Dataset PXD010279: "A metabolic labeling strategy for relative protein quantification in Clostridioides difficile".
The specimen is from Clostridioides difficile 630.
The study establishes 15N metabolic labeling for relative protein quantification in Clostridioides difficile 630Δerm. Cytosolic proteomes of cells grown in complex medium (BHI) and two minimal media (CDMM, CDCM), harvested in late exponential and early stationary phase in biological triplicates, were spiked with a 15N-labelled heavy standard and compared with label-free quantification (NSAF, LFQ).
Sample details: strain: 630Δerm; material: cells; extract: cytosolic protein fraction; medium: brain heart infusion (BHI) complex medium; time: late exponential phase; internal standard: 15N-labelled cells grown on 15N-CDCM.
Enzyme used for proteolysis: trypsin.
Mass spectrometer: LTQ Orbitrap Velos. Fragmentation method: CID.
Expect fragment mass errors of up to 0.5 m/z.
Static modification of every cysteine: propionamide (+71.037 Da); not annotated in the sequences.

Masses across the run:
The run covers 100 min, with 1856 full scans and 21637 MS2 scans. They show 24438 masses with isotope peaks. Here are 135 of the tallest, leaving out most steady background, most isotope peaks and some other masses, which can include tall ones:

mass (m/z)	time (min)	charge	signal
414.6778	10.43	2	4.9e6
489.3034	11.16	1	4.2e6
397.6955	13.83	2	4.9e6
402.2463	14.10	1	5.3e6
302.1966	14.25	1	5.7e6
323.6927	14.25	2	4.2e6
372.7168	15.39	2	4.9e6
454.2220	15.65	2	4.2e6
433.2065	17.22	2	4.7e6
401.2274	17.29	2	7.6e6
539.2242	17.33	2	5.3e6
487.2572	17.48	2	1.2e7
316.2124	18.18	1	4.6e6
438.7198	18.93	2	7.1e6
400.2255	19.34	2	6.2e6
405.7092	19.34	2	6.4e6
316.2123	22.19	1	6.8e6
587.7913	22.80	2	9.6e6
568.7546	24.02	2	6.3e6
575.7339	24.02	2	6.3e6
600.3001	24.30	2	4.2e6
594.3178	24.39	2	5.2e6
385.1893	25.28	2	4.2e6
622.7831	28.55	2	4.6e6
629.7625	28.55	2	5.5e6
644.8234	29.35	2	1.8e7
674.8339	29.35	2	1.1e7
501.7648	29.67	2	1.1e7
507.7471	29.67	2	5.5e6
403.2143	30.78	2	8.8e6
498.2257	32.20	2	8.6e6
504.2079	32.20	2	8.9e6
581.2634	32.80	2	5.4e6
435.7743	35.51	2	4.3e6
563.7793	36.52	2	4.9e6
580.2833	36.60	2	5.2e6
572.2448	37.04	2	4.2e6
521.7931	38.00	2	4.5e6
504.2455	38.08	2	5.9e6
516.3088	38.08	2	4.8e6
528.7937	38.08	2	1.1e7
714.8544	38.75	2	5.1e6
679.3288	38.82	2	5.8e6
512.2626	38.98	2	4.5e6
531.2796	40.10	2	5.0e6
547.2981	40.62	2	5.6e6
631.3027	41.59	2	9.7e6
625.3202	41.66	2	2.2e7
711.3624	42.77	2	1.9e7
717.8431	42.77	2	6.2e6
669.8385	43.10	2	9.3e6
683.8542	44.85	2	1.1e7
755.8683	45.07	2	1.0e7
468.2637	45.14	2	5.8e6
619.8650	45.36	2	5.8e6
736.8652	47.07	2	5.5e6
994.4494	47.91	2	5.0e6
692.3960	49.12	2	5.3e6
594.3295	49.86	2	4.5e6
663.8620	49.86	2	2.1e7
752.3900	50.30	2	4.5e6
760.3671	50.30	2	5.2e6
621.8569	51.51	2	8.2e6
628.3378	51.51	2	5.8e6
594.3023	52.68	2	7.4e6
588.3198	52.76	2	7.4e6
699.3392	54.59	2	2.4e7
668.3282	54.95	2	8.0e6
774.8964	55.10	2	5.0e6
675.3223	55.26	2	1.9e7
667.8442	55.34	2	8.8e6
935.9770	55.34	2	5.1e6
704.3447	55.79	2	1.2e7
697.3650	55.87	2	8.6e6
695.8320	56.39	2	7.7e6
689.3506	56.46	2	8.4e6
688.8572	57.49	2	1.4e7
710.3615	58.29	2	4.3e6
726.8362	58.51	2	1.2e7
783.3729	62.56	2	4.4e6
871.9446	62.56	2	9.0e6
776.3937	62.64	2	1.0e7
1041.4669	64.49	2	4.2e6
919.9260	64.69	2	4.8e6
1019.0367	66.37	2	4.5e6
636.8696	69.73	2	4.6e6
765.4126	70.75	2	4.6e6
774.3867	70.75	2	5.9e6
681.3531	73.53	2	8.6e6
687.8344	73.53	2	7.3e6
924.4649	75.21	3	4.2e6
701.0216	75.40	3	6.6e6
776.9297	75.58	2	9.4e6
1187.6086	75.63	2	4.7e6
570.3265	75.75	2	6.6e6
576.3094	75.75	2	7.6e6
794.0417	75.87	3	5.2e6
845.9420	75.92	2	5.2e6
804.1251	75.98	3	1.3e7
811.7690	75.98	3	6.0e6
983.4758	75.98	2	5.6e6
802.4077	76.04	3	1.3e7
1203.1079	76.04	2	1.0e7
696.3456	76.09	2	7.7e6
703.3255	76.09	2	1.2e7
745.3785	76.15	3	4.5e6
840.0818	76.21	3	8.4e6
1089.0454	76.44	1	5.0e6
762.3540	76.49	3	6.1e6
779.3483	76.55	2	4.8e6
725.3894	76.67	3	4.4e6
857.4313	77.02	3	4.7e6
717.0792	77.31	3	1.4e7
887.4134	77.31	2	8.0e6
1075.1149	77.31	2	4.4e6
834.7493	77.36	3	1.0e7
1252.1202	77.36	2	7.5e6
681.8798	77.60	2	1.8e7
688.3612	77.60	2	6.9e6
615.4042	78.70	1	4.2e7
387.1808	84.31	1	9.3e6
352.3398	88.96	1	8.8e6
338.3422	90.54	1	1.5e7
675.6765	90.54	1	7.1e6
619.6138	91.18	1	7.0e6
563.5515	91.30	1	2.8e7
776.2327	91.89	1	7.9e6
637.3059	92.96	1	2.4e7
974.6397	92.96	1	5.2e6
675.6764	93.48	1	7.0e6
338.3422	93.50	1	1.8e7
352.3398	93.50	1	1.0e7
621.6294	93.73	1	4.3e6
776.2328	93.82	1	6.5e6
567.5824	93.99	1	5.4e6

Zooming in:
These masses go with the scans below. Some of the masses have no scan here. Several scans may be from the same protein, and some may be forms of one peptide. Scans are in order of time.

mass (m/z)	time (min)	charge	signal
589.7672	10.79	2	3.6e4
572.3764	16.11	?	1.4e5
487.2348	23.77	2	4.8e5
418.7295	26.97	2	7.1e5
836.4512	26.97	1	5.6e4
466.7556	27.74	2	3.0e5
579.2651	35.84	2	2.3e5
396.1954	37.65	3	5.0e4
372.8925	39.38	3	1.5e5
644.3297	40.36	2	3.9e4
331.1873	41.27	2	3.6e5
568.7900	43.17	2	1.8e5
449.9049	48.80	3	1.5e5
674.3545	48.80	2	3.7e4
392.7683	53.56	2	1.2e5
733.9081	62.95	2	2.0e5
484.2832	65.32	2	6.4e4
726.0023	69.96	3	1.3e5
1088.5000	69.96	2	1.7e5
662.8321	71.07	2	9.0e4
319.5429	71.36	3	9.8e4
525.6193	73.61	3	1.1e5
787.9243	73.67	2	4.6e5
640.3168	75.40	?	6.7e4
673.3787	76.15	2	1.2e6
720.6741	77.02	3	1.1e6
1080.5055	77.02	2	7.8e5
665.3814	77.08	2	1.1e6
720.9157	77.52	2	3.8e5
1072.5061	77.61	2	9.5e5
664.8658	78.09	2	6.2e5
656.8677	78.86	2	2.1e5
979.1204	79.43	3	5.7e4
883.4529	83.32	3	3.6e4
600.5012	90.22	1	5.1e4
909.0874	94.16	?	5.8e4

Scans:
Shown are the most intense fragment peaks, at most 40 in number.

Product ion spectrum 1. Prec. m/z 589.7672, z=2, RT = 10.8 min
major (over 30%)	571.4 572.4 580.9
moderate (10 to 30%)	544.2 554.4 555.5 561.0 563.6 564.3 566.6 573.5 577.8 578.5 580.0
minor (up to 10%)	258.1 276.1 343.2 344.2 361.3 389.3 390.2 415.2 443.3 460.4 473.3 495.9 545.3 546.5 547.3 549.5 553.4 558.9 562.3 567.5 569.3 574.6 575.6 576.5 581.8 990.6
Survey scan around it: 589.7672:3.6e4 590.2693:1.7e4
Peak identities:
y9 990.6
y9^2 495.9
y10^2 546.5
b3 276.1
y8-18^2 443.3
b3-18 258.1
precursor-18^2 580.9
Hits:
* STSNNDAVENK (fairly confident)

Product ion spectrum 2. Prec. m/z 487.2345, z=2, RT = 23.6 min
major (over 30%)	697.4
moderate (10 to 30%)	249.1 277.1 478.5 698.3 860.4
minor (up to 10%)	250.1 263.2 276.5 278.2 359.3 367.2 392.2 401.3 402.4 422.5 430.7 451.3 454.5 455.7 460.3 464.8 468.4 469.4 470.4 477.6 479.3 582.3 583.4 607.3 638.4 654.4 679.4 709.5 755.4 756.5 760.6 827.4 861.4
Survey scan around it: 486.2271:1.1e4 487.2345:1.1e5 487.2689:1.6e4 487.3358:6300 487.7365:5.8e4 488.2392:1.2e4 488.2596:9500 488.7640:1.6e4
Peak identities:
y3 367.2
y5 582.3
y6 697.4
y7 860.4
y7^2 430.7
b2 277.1
b3 392.2
b4 479.3
b7 827.4
a2 249.1
precursor-18^2 478.5
y5 isotope 583.4
y6 isotope 698.3
y7 isotope 861.4
Hits:
* IYDSQGYK (confident)

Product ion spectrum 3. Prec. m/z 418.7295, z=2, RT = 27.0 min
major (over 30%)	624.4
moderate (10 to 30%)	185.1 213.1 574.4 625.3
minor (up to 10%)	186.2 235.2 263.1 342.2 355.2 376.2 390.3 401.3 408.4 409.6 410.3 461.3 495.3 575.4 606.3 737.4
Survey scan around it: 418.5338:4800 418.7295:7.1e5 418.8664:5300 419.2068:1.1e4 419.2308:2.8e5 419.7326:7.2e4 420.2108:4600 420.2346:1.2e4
Peak identities:
y4 495.3
y5 624.4
y6 737.4
b2 213.1
b3 342.2
y3-18 390.3
y5-18 606.3
a2 185.1
a4 401.3
y5 isotope 625.3
Hits:
* VIESFNK (confident)

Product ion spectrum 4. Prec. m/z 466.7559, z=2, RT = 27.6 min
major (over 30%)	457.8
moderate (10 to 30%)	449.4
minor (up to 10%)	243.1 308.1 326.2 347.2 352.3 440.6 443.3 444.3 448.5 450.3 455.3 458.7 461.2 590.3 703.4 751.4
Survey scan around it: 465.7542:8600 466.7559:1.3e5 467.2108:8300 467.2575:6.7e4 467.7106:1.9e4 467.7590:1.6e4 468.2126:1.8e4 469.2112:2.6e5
Peak identities:
y3 347.2
y4 461.2
y5 590.3
y6 703.4
y6^2 352.3
b3-17 326.2
b4-17 455.3
precursor-18^2 457.8
Hits:
* QTLENSLK (confident)

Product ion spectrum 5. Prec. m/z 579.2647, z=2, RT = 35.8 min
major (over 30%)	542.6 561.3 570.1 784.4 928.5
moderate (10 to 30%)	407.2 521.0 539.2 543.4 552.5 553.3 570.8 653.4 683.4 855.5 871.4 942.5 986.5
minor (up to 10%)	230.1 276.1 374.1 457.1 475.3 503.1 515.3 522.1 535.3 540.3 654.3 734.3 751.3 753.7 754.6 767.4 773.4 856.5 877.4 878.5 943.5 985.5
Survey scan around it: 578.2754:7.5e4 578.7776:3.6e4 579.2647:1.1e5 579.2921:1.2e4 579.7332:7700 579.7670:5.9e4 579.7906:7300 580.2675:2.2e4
Peak identities:
y2 276.1
y3 407.2
y5 683.4
y6 784.4
y7 871.4
y8 928.5
b2 230.1
b4 374.1
b5 475.3
b7 751.3
y6-17 767.4
b5-18 457.1
b7-17 734.3
precursor-18^2 570.1
Hits:
* NDGSTLYMTR (confident)

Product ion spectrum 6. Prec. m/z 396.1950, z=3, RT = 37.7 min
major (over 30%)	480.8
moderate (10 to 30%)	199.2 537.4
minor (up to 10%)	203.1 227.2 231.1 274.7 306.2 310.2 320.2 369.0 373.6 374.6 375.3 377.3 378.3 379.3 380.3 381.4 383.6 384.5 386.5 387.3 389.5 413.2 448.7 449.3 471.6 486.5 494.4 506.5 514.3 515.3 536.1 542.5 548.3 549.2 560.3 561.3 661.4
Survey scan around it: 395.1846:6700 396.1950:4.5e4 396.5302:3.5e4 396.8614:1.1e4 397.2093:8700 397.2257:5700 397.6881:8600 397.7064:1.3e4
Peak identities:
y4 548.3
y4^2 274.7
y8^2 480.8
y9^2 537.4
b2 227.2
b6^2 320.2
a2 199.2
y4 isotope 549.2
Hits:
* LLGM(ox)HAPERM(ox) (confident)

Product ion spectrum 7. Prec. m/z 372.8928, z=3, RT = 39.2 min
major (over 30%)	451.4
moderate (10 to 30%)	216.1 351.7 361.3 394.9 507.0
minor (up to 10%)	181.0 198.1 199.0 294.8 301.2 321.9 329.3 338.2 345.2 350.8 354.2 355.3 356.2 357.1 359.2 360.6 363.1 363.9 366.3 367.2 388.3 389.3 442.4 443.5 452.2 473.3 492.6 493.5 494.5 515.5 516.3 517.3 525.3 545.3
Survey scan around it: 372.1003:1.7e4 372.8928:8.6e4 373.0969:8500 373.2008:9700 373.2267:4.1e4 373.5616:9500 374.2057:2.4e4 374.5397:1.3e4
Peak identities:
y3 388.3
y5^2 294.8
y6^2 359.2
y7^2 394.9
y8^2 451.4
y9^2 515.5
b2 216.1
b3 329.3
b2-17 199.0
Hits:
* SQLAETVIKK (confident)

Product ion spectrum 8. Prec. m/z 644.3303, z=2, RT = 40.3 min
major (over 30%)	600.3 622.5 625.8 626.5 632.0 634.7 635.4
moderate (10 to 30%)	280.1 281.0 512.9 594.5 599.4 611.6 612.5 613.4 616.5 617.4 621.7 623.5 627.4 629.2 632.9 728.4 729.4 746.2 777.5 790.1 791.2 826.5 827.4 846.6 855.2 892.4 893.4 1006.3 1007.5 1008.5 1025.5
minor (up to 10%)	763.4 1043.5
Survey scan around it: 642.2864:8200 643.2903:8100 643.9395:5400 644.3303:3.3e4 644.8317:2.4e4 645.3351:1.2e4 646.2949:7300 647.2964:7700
Peak identities: none
Hits: no confident match

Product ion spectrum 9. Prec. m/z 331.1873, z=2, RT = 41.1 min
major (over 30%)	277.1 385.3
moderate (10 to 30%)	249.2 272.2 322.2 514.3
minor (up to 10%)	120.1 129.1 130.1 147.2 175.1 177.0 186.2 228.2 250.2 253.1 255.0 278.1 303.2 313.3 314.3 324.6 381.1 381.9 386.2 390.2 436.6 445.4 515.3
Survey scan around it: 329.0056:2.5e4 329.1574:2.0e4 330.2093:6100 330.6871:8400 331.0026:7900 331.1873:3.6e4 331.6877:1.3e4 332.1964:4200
Peak identities: none
Hits: unidentified

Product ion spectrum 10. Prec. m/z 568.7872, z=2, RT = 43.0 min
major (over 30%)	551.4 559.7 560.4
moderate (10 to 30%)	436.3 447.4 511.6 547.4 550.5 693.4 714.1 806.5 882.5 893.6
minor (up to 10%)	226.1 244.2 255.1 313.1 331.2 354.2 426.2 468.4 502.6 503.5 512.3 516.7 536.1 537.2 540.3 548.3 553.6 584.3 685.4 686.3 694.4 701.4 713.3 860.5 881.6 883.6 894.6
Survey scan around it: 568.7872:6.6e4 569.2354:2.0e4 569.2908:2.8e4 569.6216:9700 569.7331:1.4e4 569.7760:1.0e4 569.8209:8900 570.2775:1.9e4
Peak identities:
y3 436.3
y5 693.4
y6 806.5
y7 893.6
y7^2 447.4
b2 244.2
b3 331.2
b6 701.4
y4-18 547.4
b2-18 226.1
b3-18 313.1
b4-18 426.2
precursor-18^2 559.7
y5 isotope 694.4
y7 isotope 894.6
Hits:
* NESLKEFNR (confident)

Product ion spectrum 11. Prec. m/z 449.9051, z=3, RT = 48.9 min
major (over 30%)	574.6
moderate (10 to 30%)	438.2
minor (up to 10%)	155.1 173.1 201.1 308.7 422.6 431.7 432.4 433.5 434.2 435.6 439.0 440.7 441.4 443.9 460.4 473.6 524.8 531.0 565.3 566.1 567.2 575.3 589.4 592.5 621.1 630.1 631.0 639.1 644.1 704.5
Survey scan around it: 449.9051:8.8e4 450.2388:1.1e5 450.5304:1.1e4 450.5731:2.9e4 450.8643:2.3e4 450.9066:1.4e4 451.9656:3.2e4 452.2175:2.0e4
Peak identities:
y10^2 574.6
y11^2 639.1
b2 201.1
y10-18^2 565.3
y11-18^2 630.1
a2 173.1
precursor-18^3 443.9
Hits:
* AESDKIDESLLK (confident)

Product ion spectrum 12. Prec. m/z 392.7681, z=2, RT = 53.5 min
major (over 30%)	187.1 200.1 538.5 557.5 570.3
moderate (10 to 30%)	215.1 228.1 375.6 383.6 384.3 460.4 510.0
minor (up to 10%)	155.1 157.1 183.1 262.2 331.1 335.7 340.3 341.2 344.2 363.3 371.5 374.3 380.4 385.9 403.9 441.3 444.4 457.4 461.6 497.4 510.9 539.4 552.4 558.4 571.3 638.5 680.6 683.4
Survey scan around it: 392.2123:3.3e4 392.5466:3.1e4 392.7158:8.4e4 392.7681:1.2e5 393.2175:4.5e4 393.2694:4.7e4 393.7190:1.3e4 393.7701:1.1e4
Peak identities:
y3 331.1
y4 444.4
y5 557.5
b2 228.1
b3 341.2
b6 638.5
a2 200.1
precursor-18^2 383.6
y5 isotope 558.4
Hits:
* NILLALK (fairly confident)

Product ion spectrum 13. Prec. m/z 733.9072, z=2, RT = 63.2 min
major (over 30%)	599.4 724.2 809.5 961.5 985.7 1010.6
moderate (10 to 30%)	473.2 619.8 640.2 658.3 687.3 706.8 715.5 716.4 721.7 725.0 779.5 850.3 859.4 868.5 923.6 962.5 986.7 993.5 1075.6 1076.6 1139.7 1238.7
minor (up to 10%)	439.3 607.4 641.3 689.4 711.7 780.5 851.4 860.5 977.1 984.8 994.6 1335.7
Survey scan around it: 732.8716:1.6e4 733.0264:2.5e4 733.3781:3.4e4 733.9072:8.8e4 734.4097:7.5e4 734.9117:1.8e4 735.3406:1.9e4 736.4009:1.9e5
Peak identities:
y5 599.4
y7 809.5
y8 923.6
y9 1010.6
y10 1139.7
y11 1238.7
y11^2 619.8
b6 658.3
b8 868.5
y9-17 993.5
b4-18 439.3
b6-18 640.2
b6-18 isotope 641.3
y9-17 isotope 994.6
Hits:
* EVVESNPIPELLK (confident)

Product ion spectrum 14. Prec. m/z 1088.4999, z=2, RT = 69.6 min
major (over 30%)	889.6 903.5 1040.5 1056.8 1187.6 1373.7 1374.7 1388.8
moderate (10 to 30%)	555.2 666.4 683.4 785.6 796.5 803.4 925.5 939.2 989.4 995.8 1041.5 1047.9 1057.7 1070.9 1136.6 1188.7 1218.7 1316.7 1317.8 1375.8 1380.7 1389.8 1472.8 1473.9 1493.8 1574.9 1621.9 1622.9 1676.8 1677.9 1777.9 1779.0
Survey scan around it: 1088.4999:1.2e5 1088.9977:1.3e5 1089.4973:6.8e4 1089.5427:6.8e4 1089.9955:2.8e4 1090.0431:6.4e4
Peak identities:
y5 555.2
y6 683.4
y7 796.5
y8 925.5
y9 1040.5
y10 1187.6
y11 1316.7
y12 1373.7
y13 1472.8
y15 1676.8
y16 1777.9
y16^2 889.6
y17^2 939.2
y18^2 995.8
b8 803.4
b10 989.4
b11 1136.6
b13 1380.7
b14 1493.8
b15 1621.9
y6-17 666.4
b8-18 785.6
y9 isotope 1041.5
y10 isotope 1188.7
y11 isotope 1317.8
y12 isotope 1374.7
y13 isotope 1473.9
b15 isotope 1622.9
y15 isotope 1677.9
y16 isotope 1779.0
Hits:
* ADLVTGM(ox)VGEFDELQGFM(ox)GK (confident)

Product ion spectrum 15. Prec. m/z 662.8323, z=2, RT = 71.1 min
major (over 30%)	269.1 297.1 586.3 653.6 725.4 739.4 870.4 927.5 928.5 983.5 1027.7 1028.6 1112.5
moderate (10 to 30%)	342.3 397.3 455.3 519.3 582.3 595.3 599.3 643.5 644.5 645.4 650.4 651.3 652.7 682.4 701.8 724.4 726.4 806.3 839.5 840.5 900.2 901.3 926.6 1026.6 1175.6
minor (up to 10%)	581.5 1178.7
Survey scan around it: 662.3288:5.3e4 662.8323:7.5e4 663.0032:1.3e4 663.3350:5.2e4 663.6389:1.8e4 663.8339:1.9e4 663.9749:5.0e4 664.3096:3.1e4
Peak identities:
y4 519.3
y5 682.4
y6 739.4
y7 870.4
y8 983.5
y9 1112.5
b3 342.3
b4 455.3
b5 586.3
b6 643.5
b7 806.3
b10 1178.7
precursor-18^2 653.6
Hits:
* VIELMGYDWAK (confident)

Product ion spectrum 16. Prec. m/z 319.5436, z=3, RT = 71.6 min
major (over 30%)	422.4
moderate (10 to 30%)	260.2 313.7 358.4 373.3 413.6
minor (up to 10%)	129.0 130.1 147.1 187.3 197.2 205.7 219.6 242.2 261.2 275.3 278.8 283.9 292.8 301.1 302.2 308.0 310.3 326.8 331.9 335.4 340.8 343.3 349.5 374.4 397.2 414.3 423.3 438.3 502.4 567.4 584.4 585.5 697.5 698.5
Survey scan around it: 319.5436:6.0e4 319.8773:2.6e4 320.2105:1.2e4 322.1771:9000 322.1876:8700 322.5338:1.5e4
Peak identities:
y1 147.1
y2 260.2
y3 373.3
y4 502.4
y6^2 358.4
y7^2 422.4
b5 584.4
b5^2 292.8
b6 697.5
y1-18 129.0
b4-17 438.3
b5-17 567.4
b6^2 or y6-18^2 349.5
y7-18^2 or y7-17^2 413.6
precursor-18^3 313.7
y3 isotope 374.4
b5 isotope 585.5
b6 isotope 698.5
Hits:
* IKVNELLK (fairly confident)

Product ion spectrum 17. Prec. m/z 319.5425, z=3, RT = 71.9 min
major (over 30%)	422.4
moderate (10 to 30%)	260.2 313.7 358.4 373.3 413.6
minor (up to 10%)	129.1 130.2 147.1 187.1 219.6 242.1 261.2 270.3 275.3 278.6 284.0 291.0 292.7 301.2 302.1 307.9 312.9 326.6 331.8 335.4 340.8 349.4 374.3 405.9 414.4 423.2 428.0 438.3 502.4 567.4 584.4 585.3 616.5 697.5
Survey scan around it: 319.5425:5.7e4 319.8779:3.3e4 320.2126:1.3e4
Same precursor as scan 16 and at about the same time. Shared peaks include scan 16's b5^2, b6, y1, y2, y3, y4, y6^2 and y7^2.
Peak identities:
y1 147.1
y2 260.2
y3 373.3
y4 502.4
y6^2 358.4
y7^2 422.4
b5 584.4
b5^2 292.7
b6 697.5
y1-18 129.1
b4-17 438.3
b5-17 567.4
b6^2 or y6-18^2 349.4
y7-18^2 or y7-17^2 413.6
precursor-18^3 313.7
y3 isotope 374.3
b5 isotope 585.3
Hits:
* IKVNELLK (confident)

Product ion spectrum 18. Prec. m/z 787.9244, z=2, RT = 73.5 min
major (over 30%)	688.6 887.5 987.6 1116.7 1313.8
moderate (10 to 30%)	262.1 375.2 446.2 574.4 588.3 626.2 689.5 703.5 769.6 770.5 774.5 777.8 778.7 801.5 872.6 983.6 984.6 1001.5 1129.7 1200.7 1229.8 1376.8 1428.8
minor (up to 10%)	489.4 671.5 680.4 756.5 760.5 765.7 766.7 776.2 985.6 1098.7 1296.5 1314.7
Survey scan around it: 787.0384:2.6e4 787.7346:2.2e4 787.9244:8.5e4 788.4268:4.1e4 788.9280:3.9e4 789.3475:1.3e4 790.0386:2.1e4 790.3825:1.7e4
Peak identities:
y2 262.1
y3 375.2
y4 446.2
y5 574.4
y6 688.6
y7 801.5
y8 872.6
y9 987.6
y10 1116.7
y11 1229.8
y12 1376.8
b5 588.3
b6 703.5
b7 774.5
b8 887.5
b9 1001.5
b10 1129.7
b11 1200.7
b12 1313.8
b13 1428.8
y6-17 671.5
y10-18 1098.7
b7-18 756.5
b9-18 983.6
b9-17 984.6
precursor-18^2 778.7
y6 isotope 689.5
b9-17 isotope 985.6
b12 isotope 1314.7
Hits:
* VVFLEDALNQAIDK (confident)

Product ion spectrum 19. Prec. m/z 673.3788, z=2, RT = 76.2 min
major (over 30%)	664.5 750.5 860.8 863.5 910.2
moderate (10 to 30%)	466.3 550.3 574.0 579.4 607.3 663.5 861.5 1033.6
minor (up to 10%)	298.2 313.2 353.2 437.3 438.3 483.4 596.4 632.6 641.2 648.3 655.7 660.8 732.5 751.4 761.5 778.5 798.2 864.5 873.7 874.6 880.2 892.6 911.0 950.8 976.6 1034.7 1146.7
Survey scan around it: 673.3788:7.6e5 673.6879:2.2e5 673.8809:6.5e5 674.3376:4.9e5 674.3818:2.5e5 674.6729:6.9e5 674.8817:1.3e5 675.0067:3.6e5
Peak identities:
y3 437.3
y4 550.3
y5 663.5
y6 750.5
y7 863.5
y8 976.6
y9 1033.6
y10 1146.7
y10^2 574.0
b3 313.2
b5 483.4
b6 596.4
y6-18 732.5
b4-17 353.2
b5-17 466.3
b6-17 579.4
b8-18 778.5
b9-17 892.6
precursor-18^2 664.5
y6 isotope 751.4
y7 isotope 864.5
y9 isotope 1034.7
Hits:
* QALGILSILM(ox)DR (confident)

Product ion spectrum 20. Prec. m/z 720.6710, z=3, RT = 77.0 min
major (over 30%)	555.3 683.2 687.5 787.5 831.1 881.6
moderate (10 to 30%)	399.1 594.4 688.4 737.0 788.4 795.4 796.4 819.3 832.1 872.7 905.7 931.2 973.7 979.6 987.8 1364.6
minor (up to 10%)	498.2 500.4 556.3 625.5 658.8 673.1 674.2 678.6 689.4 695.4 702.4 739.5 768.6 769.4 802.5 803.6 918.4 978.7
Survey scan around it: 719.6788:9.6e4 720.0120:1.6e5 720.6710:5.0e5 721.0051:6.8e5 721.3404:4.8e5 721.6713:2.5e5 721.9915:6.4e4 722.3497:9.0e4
Compared with scan 14, the neutral mass is about 15.99 Da lighter. Shared peaks include that scan's y5 and y7. Shifted by that mass, divided by the ion's charge: scan 14's b8 to 787.5, b13 to 1364.6, y16^2 to 881.6, y17^2 to 931.2, y18^2 to 987.8.
Peak identities:
y4 498.2
y5 555.3
y7 796.4
y10^2 594.4
y11^2 658.8
y12^2 687.5
y13^2 737.0
y14^2 802.5
y15^2 831.1
y16^2 881.6
y17^2 931.2
y18^2 987.8
b5 500.4
b8 787.5
b13 1364.6
b14^2 739.5
b15^2 803.6
b17^2 905.7
y16-18^2 872.7
b8-18 769.4
y6 or b13^2 683.2
y18-18^2 or b18^2 978.7
y5 isotope 556.3
b8 isotope 788.4
Hits:
* ADLVTGMVGEFDELQGFM(ox)GK (confident)

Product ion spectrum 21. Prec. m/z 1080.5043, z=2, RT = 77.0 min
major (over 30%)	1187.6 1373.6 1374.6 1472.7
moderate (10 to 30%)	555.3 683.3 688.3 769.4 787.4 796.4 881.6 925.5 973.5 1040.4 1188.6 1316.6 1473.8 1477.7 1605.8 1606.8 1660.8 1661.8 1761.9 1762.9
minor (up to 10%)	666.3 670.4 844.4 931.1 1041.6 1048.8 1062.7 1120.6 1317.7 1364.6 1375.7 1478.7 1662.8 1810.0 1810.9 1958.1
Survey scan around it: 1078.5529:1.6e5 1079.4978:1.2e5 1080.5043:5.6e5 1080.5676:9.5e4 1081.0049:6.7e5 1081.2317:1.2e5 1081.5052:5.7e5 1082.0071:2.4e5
Same neutral mass as scan 20, in a different charge state and at about the same time. The peaks in common include that scan's b8, b13, y5, y7, y16^2 and y17^2.
Peak identities:
y5 555.3
y6 683.3
y7 796.4
y8 925.5
y9 1040.4
y10 1187.6
y11 1316.6
y12 1373.6
y13 1472.7
y15 1660.8
y16 1761.9
y16^2 881.6
y17^2 931.1
b7 688.3
b8 787.4
b9 844.4
b10 973.5
b11 1120.6
b13 1364.6
b14 1477.7
b15 1605.8
b16 1662.8
b17 1810.0
y6-17 666.3
b7-18 670.4
b8-18 769.4
y9 isotope 1041.6
y10 isotope 1188.6
y11 isotope 1317.7
y12 isotope 1374.6
y13 isotope 1473.8
b14 isotope 1478.7
b15 isotope 1606.8
y15 isotope 1661.8
y16 isotope 1762.9
b17 isotope 1810.9
Hits:
* ADLVTGMVGEFDELQGFM(ox)GK (confident)

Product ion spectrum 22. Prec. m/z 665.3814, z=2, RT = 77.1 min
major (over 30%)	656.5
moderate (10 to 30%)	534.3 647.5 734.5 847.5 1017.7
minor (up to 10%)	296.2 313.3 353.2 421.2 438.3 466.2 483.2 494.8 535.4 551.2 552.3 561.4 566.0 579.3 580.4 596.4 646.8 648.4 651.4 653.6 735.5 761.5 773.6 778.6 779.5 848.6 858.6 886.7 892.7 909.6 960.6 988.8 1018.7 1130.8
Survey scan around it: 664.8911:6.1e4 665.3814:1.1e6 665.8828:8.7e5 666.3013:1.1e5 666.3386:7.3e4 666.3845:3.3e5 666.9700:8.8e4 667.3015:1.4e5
Relative to scan 19, this peptide measures about 15.99 Da lighter. Recurring here: scan 19's b3, b5 and b6. Shifted by that mass: that scan's y3 to 421.2, y4 to 534.3, y5 to 647.5, y6 to 734.5, y7 to 847.5.
Peak identities:
y3 421.2
y4 534.3
y5 647.5
y6 734.5
y7 847.5
y8 960.6
y9 1017.7
y10 1130.8
y10^2 566.0
b3 313.3
b5 483.2
b6 596.4
b9 909.6
b3-17 296.2
b4-17 353.2
b5-17 466.2
b8-18 778.6
b9-17 892.7
precursor-18^2 656.5
y4 isotope 535.4
y5 isotope 648.4
y6 isotope 735.5
y7 isotope 848.6
y9 isotope 1018.7
Hits:
* QALGILSILMDR (confident)

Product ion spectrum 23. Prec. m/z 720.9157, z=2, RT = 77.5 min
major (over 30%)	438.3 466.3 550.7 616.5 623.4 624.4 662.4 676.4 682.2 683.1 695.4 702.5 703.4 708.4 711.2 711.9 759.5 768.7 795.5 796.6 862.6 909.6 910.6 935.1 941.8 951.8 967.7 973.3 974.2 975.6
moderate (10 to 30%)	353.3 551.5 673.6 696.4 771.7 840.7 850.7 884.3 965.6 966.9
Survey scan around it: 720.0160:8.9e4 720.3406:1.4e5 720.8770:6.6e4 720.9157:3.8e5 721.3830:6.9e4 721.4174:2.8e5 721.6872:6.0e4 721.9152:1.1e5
Peak identities:
y5 662.4
y7 862.6
y8 975.6
b4 353.3
b5 466.3
precursor-18^2 711.9
Hits:
* (pyro)-QALGILSILMDRK (fairly confident)

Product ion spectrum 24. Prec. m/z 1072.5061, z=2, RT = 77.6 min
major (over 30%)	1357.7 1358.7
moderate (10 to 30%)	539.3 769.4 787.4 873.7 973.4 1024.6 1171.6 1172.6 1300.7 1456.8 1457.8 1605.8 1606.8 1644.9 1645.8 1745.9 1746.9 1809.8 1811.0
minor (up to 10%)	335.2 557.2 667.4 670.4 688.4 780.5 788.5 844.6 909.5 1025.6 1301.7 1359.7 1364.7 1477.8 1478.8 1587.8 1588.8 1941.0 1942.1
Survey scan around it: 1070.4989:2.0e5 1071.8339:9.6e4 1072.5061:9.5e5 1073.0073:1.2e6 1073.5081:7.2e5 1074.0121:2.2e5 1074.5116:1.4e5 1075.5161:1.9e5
Compared with scan 20, this peptide measures about 15.99 Da lighter. Recurring here: scan 20's b8 and b13. Moved by the same mass, divided by the ion's charge: scan 20's y7 to 780.5, y16^2 to 873.7.
Peak identities:
y3 335.2
y6 667.4
y7 780.5
y8 909.5
y9 1024.6
y10 1171.6
y11 1300.7
y12 1357.7
y13 1456.8
y14 1587.8
y16 1745.9
y16^2 873.7
b6 557.2
b7 688.4
b8 787.4
b9 844.6
b10 973.4
b13 1364.7
b14 1477.8
b15 1605.8
b17 1809.8
b18 1941.0
b7-18 670.4
b8-18 769.4
y5 or b6-18 539.3
y15 or b16-18 1644.9
b8 isotope 788.5
y9 isotope 1025.6
y10 isotope 1172.6
y11 isotope 1301.7
y12 isotope 1358.7
y13 isotope 1457.8
b14 isotope 1478.8
b15 isotope 1606.8
y16 isotope 1746.9
b17 isotope 1811.0
b18 isotope 1942.1
Hits:
* ADLVTGMVGEFDELQGFMGK (confident)

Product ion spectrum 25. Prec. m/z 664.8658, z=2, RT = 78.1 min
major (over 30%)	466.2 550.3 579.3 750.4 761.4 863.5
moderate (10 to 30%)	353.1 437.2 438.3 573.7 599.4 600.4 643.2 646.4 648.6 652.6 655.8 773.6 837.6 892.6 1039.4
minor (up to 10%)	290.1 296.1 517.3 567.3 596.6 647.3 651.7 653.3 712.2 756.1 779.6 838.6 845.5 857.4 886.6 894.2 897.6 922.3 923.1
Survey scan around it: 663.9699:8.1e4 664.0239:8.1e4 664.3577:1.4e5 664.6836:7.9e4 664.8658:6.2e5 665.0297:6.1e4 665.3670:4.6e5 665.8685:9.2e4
Compared with scan 19, the neutral mass is about 17.03 Da lighter. Shared peaks include scan 19's y3, y4, y6, y7 and y10^2. Shifted by that mass: that scan's b3 to 296.1, b5 to 466.2, b6 to 579.3.
Peak identities:
y2 290.1
y3 437.2
y4 550.3
y6 750.4
y7 863.5
y9^2 517.3
y10^2 573.7
b3 296.1
b4 353.1
b5 466.2
b6 579.3
b8 779.6
b9 892.6
b10 1039.4
y7-18 845.5
b8-18 761.4
precursor-18^2 655.8
Hits:
* (pyro)-QALGILSILM(ox)DR (confident)

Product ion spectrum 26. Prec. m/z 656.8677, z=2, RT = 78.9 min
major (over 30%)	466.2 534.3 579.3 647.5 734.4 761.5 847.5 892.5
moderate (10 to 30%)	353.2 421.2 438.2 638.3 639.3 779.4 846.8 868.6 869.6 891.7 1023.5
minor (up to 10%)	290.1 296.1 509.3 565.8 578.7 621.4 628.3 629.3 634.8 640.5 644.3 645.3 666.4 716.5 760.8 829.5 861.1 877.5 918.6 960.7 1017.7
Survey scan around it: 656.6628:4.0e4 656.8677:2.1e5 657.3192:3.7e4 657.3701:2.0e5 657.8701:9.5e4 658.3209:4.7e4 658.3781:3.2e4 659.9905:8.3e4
Against scan 25, this peptide measures about 16.00 Da lighter. Shared peaks include scan 25's b3, b4, b5, b6, b8, b9 and y2. Moved by the same mass: scan 25's b10 to 1023.5, y3 to 421.2, y4 to 534.3, y6 to 734.4, y7 to 847.5.
Peak identities:
y2 290.1
y3 421.2
y4 534.3
y6 734.4
y7 847.5
y8 960.7
y9 1017.7
y9^2 509.3
y10^2 565.8
b3 296.1
b4 353.2
b5 466.2
b6 579.3
b7 666.4
b8 779.4
b9 892.5
b10 1023.5
y6-18 716.5
y7-18 829.5
b8-18 761.5
a5 438.2
a7 638.3
Hits:
* (pyro)-QALGILSILMDR (confident)

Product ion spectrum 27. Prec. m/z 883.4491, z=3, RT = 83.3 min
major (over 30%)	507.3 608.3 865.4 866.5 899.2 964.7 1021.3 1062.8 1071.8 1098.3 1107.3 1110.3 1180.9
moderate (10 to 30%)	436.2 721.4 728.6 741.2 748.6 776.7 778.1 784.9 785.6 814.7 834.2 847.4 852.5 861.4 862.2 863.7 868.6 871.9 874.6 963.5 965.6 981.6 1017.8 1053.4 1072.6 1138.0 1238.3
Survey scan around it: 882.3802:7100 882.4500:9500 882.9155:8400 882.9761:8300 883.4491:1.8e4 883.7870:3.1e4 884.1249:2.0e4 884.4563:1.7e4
Peak identities:
y3 436.2
y4 507.3
y5 608.3
y6 721.4
y7 852.5
y8 981.6
b12^2 728.6
b13^2 784.9
b15^2 899.2
b16^2 964.7
b17^2 1021.3
b18^2 1071.8
b19^2 1107.3
b20^2 1180.9
y8-18 963.5
b18-18^2 1062.8
b19-18^2 1098.3
Hits:
* ALELNNWLEKDELVEMLTAFNR (fairly confident)

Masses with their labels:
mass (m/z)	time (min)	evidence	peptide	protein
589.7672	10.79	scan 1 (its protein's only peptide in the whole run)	STSNNDAVENK	cheA (rests on one peptide)
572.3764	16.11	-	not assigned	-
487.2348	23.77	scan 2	IYDSQGYK	argS
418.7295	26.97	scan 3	VIESFNK	argS
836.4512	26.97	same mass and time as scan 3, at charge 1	VIESFNK	argS
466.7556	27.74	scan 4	QTLENSLK	argS
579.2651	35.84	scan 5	NDGSTLYMTR	argS
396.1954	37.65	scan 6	LLGM(ox)HAPERM(ox)	argS
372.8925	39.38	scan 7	SQLAETVIKK	argS
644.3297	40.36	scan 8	not assigned	-
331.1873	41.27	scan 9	not assigned	-
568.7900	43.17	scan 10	NESLKEFNR	argS
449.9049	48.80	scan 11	AESDKIDESLLK	glyS
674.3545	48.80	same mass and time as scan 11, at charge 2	AESDKIDESLLK	glyS
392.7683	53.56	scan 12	NILLALK	argS
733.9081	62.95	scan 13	EVVESNPIPELLK	argS
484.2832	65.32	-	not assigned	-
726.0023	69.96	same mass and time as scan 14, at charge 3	ADLVTGM(ox)VGEFDELQGFM(ox)GK	glyS
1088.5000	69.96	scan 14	ADLVTGM(ox)VGEFDELQGFM(ox)GK	glyS
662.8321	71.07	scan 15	VIELMGYDWAK	argS
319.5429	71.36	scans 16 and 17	IKVNELLK	glyS
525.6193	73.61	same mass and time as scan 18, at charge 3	VVFLEDALNQAIDK	argS
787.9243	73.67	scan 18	VVFLEDALNQAIDK	argS
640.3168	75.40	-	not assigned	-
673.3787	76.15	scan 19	QALGILSILM(ox)DR	glyS
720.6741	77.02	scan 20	ADLVTGMVGEFDELQGFM(ox)GK	glyS
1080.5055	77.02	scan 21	ADLVTGMVGEFDELQGFM(ox)GK	glyS
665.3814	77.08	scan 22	QALGILSILMDR	glyS
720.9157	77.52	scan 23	(pyro)-QALGILSILMDRK	glyS
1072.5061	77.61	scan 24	ADLVTGMVGEFDELQGFMGK	glyS
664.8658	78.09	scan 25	(pyro)-QALGILSILM(ox)DR	glyS
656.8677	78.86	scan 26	(pyro)-QALGILSILMDR	glyS
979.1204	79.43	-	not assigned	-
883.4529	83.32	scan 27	ALELNNWLEKDELVEMLTAFNR	glyS
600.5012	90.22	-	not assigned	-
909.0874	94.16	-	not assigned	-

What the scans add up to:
- Scans 2, 3, 4, 5, 6, 7, 10, 12, 13, 15 and 18: 11 peptides of Arginine--tRNA ligase (argS, Q189Q7). These scans cover residues 88-97, 146-153, 181-193, 235-243, 302-311, 346-356, 380-393, 489-502 and 549-566 of its 566 residues.
- Scans 11, 14, 16, 17, 19, 20, 21, 22, 23, 24, 25, 26 and 27: 6 peptides of Glycine--tRNA ligase beta subunit (glyS, Q182B8). These scans cover residues 394-413, 482-494, 564-585, 593-604 and 620-627 of its 688 residues.